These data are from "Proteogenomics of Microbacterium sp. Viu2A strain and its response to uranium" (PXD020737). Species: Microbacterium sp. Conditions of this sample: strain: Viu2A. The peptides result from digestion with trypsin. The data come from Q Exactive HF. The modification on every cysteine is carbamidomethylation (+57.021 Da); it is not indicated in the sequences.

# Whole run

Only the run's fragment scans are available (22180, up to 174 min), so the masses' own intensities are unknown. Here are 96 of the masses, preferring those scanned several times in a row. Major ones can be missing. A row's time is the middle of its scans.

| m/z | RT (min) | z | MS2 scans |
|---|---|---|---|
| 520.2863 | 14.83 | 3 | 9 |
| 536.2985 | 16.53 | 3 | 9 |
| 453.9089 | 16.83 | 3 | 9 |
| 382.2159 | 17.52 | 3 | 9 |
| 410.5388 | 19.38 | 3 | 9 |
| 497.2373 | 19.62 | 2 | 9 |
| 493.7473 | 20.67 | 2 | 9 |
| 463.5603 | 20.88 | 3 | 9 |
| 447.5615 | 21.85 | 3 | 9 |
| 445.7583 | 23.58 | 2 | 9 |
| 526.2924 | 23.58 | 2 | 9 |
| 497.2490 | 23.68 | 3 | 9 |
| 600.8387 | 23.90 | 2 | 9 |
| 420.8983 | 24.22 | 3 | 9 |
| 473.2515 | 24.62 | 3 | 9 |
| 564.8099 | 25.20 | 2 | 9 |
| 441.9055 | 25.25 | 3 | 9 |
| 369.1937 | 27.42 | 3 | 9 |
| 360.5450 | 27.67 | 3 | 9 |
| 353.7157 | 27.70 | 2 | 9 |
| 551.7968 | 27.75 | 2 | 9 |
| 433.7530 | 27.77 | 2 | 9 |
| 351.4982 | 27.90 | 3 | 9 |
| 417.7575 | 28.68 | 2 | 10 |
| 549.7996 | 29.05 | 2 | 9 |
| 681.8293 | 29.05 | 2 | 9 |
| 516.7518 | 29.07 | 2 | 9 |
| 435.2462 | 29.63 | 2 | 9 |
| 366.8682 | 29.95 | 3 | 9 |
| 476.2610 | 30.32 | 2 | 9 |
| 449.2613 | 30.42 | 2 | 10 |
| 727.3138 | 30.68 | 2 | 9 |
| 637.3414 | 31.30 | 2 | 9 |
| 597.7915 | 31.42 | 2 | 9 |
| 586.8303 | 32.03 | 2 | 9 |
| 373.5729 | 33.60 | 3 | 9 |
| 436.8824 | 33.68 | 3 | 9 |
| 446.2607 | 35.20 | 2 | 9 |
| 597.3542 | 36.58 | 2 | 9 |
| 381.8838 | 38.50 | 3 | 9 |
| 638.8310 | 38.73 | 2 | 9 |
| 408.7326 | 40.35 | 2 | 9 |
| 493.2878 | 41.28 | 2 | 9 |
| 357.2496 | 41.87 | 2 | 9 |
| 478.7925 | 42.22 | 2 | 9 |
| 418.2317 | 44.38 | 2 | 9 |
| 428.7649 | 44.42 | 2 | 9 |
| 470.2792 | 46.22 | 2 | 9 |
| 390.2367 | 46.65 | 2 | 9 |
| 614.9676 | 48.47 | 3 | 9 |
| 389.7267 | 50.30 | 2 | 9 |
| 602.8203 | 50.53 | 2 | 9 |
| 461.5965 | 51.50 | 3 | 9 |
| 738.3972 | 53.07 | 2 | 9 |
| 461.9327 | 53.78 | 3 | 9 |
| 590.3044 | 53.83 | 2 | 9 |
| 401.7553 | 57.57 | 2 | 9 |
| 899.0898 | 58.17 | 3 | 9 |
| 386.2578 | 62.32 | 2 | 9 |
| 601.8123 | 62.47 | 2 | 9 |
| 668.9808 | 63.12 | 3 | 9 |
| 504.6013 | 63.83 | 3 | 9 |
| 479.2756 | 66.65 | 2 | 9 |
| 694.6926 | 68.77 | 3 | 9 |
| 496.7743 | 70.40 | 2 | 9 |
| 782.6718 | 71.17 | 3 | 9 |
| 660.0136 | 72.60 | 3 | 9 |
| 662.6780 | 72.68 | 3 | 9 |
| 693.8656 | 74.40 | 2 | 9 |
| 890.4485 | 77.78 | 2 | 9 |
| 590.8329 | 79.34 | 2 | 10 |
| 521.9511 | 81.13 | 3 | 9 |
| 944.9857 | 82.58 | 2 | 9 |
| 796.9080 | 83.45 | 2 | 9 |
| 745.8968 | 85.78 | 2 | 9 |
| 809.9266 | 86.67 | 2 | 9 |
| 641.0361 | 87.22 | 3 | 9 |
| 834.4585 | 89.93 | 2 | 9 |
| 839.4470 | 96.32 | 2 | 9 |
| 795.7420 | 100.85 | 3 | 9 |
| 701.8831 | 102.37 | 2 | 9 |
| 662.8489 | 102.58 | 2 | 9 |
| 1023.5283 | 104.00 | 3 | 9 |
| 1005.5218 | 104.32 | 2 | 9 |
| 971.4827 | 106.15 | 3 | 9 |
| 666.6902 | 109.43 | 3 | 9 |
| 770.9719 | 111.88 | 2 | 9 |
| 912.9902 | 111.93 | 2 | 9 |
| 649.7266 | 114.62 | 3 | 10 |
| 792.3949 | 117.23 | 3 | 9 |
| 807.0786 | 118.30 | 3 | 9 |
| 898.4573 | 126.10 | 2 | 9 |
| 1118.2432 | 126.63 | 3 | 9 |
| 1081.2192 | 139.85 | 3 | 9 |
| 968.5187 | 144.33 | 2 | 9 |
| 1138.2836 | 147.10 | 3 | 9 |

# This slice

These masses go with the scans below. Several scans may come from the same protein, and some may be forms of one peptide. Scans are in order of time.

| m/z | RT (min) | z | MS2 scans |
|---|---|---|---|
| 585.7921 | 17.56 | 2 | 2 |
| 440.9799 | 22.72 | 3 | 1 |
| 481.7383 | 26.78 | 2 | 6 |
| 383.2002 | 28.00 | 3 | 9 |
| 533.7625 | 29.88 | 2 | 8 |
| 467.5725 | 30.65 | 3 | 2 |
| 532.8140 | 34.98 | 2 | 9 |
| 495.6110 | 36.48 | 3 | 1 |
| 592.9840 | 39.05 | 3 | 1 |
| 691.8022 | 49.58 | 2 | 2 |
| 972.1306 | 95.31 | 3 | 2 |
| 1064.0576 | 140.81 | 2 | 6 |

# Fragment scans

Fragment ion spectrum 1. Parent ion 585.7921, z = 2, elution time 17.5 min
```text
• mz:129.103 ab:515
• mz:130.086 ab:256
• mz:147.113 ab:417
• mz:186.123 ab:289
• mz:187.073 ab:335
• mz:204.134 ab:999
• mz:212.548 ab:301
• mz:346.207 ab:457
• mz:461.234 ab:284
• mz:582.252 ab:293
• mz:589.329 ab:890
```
Top hit: (-17.03)-QAGENVKDAAGK
Est. probability: 90%
Close rivals: none
Protein: CsbD family protein (NMQ05_15320, A0ACD4B4J5, Microbacterium maritypicum)
Fragment assignments:
y2	204.134
y6	589.329
y1-18	129.103
y4	346.207
y1	147.113
int GE	187.073
b6	582.252
y2-18	186.123
y5	461.234
y1-17	130.086

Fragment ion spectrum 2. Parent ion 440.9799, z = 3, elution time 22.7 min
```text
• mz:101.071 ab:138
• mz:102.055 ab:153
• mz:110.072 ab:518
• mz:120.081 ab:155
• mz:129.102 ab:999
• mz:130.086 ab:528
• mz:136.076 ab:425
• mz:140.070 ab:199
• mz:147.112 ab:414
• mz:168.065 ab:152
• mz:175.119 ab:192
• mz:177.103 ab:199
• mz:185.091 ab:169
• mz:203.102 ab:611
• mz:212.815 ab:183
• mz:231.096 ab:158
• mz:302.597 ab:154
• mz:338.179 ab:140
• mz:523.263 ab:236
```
Top hit: not identified

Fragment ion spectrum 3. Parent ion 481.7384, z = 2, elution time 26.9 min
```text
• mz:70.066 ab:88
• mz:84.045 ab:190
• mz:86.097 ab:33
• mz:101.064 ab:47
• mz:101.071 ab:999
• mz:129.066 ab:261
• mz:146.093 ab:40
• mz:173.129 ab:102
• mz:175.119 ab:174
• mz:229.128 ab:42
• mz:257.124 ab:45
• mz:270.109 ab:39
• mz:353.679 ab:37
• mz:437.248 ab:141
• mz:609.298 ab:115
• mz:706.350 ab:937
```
Top hit: GAQPGDYVR
Est. probability: 99%
Close rivals: none
Protein: Pyruvate dehydrogenase E1 component alpha subunit (MLI01_08530, A0A4Y4B2K8, Microbacterium maritypicum)
Fragment assignments:
a2	101.071
y6	706.350
b2	129.066
Imm-Q-17	84.045
y1	175.119
y3	437.248
y5	609.298
Imm-P	70.066
b3	257.124
a3	229.128
int PGD	270.109
y6(2+)	353.679

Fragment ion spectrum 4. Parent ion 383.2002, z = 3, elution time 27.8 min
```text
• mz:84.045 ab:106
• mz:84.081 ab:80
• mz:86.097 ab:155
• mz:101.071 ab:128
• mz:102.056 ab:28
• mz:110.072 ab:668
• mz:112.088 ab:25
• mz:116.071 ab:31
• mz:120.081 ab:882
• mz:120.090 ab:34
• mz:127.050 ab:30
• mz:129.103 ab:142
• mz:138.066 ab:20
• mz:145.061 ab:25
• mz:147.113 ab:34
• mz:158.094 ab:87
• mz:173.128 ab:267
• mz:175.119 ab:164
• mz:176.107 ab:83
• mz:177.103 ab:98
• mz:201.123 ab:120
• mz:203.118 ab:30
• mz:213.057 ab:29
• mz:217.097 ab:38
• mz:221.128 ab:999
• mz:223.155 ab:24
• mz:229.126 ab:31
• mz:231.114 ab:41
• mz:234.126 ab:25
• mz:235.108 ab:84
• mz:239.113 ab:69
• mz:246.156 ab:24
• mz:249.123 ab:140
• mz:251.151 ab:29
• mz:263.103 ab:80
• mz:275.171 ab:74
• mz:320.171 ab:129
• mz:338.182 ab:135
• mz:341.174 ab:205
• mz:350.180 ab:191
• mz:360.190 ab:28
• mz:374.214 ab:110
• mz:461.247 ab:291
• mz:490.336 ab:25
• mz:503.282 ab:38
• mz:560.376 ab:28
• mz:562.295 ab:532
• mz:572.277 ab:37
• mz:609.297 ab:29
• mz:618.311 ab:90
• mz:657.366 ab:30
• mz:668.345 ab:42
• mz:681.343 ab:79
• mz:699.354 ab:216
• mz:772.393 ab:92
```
Top hit: TFSIHTSGAAR
Est. probability: 99%
Close rivals: none
Protein: Glucose-6-phosphate isomerase (pgi, A0A4Y4BCR0, Microbacterium maritypicum)
Fragment assignments:
a2	221.128
Imm-F	120.081
Imm-H	110.072
y6	562.295
y5	461.247
int SI-28	173.128
y7	699.354
y7-18(2+)	341.174
y7(2+)	350.180
y1	175.119
Imm-L/I	86.097
b2	249.123
int SIH	338.182
int SIH-18	320.171
int SI	201.123
y4	374.214
y1-17	158.094
int FS	235.108
y7-18	681.343
int HT	239.113
b2-18	231.114
int FS-18	217.097
int SG-18	127.050
int IH	251.151
int SG	145.061
Imm-R-17	112.088
y2	246.156
int IH-28	223.155

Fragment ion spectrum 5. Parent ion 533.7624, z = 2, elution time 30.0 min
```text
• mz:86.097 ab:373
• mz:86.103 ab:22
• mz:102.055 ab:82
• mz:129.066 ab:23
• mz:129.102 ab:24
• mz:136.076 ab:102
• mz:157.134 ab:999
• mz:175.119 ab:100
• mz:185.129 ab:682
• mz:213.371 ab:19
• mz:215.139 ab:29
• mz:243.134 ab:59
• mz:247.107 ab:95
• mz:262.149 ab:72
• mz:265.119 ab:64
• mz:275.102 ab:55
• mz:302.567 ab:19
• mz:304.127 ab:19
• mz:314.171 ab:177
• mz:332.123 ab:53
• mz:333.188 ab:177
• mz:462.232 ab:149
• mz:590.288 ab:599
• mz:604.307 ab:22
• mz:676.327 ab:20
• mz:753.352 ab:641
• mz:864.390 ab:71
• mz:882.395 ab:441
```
Top hit: ALEYGAEASR
Est. probability: 99%
Close rivals: none
Protein: Argininosuccinate synthase (argG, A0ACD4B6H0, Microbacterium maritypicum)
Fragment assignments:
a2	157.134
b2	185.129
y7	753.352
y6	590.288
y8	882.395
Imm-L/I	86.097
y3	333.188
b3	314.171
y4	462.232
Imm-Y	136.076
y1	175.119
Imm-E	102.055
y2	262.149
y8-18	864.390
int LE	243.134
int LE-28	215.139
int GA	129.066

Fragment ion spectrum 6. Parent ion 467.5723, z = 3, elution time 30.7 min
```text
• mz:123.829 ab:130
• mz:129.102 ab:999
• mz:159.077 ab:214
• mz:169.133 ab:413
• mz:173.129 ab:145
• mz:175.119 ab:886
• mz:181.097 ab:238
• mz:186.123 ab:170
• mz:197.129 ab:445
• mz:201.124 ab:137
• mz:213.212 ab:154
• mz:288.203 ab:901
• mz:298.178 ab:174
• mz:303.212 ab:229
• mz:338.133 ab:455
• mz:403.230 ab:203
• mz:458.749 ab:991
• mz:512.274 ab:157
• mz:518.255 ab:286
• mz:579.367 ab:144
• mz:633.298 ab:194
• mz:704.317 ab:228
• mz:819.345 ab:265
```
Top hit: GKPVTVDADDDIR
Est. probability: 99%
Close rivals: none
Protein: CBS domain-containing protein (NMQ05_15135, A0ACD4B471, Microbacterium maritypicum)
Fragment assignments:
y2	288.203
y1	175.119
y4	518.255
y7	819.345
y6	704.317
y3	403.230
b2	186.123

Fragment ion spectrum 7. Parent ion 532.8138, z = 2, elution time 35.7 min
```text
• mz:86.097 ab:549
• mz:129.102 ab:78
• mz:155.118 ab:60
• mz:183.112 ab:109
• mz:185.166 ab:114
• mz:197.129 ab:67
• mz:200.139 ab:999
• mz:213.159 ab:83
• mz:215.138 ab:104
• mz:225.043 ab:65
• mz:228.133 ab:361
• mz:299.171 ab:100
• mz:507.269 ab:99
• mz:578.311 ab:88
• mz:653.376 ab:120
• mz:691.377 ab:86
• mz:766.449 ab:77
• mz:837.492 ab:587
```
Top hit: NIALGQAHIK
Est. probability: 90%
Close rivals: none
Protein: 30S ribosomal protein S11 (rpsK, A0ACD4B3U1, Microbacterium maritypicum)
Fragment assignments:
a2	200.139
y8	837.492
Imm-L/I	86.097
b2	228.133
y6	653.376
b3	299.171
y1-18	129.102
y7	766.449

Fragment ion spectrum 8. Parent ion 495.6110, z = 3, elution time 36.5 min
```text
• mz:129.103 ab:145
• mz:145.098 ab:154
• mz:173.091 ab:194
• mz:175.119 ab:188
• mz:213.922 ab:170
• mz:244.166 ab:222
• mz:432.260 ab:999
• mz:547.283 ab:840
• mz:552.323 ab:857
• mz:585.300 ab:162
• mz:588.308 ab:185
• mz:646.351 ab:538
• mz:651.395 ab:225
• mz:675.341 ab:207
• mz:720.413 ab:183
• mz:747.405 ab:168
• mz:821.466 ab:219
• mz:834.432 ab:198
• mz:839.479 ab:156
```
Top hit: AGRPVAVSTVDGVTR
Est. probability: 99%
Close rivals: none
Protein: FAD-dependent oxidoreductase (MLI01_15730, A0A4Y4B4L3, Microbacterium maritypicum)
Fragment assignments:
y4	432.260
b6	552.323
y5	547.283
y6	646.351
b7	651.395
b9-18	821.466
y8	834.432
y1	175.119
b8-18	720.413
y7	747.405
b9	839.479

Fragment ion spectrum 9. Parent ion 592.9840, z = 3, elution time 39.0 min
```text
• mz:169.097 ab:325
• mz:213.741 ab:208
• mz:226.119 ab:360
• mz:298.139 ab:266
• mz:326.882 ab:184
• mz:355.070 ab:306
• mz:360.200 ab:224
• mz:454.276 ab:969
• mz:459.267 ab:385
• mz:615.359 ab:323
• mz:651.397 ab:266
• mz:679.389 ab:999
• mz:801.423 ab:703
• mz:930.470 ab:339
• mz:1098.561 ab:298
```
Top hit: RTPVPQPAEGEGVVANR
Est. probability: 90%
Close rivals: none
Protein: FAD-dependent oxidoreductase (MLI01_15730, A0A4Y4B4L3, Microbacterium maritypicum)
Fragment assignments:
b6	679.389
b4	454.276
y8	801.423
y4	459.267
int PQ	226.119
y9	930.470
int PA	169.097
y6	615.359
y11	1098.561
int PAE	298.139
a6	651.397
y3	360.200

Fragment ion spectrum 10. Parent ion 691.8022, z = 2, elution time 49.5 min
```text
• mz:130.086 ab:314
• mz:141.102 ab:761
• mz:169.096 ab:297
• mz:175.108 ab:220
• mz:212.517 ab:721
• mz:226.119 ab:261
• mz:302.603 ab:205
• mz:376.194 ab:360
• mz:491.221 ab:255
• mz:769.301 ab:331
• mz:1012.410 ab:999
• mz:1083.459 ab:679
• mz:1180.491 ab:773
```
Top hit: TTPAGWYDDGSGR
Est. probability: 99%
Close rivals: none
Protein: DUF2510 domain-containing protein (NMQ05_06520, A0ACD4B9Q2, Microbacterium maritypicum)
Fragment assignments:
y9	1012.410
y11	1180.491
int PA-28	141.102
y10	1083.459
y4	376.194
y7	769.301
int PA	169.096
int PAG	226.119
y5	491.221
a2	175.108

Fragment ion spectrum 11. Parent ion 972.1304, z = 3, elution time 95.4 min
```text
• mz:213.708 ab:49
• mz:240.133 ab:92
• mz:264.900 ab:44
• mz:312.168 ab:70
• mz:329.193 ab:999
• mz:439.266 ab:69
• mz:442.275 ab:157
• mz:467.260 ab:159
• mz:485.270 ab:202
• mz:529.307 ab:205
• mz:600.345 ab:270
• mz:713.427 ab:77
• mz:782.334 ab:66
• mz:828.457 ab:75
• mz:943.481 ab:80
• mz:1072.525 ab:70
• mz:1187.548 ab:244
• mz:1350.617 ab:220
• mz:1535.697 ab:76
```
Top hit: EKGAVPFTYTGDLGQYDEDDIASIPGR
Est. probability: 90%
Close rivals: none
Protein: Argininosuccinate synthase (argG, A0ACD4B6H0, Microbacterium maritypicum)
Fragment assignments:
y3	329.193
y6	600.345
y11	1187.548
y12	1350.617
y5	529.307
b5	485.270
b5-18	467.260
y4	442.275
b2-18	240.133
y9	943.481
y7	713.427
y14	1535.697
y8	828.457
y10	1072.525
y3-17	312.168

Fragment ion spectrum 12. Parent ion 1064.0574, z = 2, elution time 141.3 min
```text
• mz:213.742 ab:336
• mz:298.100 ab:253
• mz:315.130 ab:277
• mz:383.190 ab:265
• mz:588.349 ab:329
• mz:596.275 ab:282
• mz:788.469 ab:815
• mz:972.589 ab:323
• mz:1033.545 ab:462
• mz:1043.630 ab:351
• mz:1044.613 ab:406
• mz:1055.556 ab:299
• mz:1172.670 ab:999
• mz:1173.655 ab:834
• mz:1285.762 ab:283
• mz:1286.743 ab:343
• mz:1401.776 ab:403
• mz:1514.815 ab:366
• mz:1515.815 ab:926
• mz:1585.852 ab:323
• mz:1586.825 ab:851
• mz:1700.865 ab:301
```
Top hit: QADLNANDIEAAISIIAGTAR
Est. probability: 90%
Close rivals: none
Protein: 50S ribosomal protein L11 (rplK, A0ACD4B4N3, Microbacterium maritypicum)
Fragment assignments:
y12	1172.670
y8	788.469
y15	1514.815
y11	1043.630
y6	588.349
y10	972.589
y16	1585.852
precursor-17(2+)	1055.556
y13	1285.762
b6-17	596.275
b3	315.130
b3-17	298.100

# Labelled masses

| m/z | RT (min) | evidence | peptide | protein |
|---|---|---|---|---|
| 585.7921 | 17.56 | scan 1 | (-17.03)-QAGENVKDAAGK | CsbD family protein (A0ACD4B4J5) |
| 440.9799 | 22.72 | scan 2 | not assigned | - |
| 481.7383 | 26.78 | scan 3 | GAQPGDYVR | Pyruvate dehydrogenase E1 component alpha subunit (A0A4Y4B2K8) |
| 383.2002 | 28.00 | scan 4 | TFSIHTSGAAR | pgi |
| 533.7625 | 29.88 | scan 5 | ALEYGAEASR | argG |
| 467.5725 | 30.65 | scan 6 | GKPVTVDADDDIR | CBS domain-containing protein (A0ACD4B471) |
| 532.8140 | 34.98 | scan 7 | NIALGQAHIK | rpsK |
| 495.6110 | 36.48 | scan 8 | AGRPVAVSTVDGVTR | FAD-dependent oxidoreductase (A0A4Y4B4L3) |
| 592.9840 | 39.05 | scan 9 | RTPVPQPAEGEGVVANR | FAD-dependent oxidoreductase (A0A4Y4B4L3) |
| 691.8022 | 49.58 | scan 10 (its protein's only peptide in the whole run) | TTPAGWYDDGSGR | DUF2510 domain-containing protein (A0ACD4B9Q2) (rests on one peptide) |
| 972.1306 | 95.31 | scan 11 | EKGAVPFTYTGDLGQYDEDDIASIPGR | argG |
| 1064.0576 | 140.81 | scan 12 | QADLNANDIEAAISIIAGTAR | rplK |

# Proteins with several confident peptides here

- Scans 5 and 11: 2 peptides of Argininosuccinate synthase (argG, A0ACD4B6H0, Microbacterium maritypicum). These scans cover residues 33-69 of its 481 residues.
- Scans 8 and 9: 2 peptides of FAD-dependent oxidoreductase (MLI01_15730, A0A4Y4B4L3, Microbacterium maritypicum). These scans cover residues 426-457 of its 512 residues.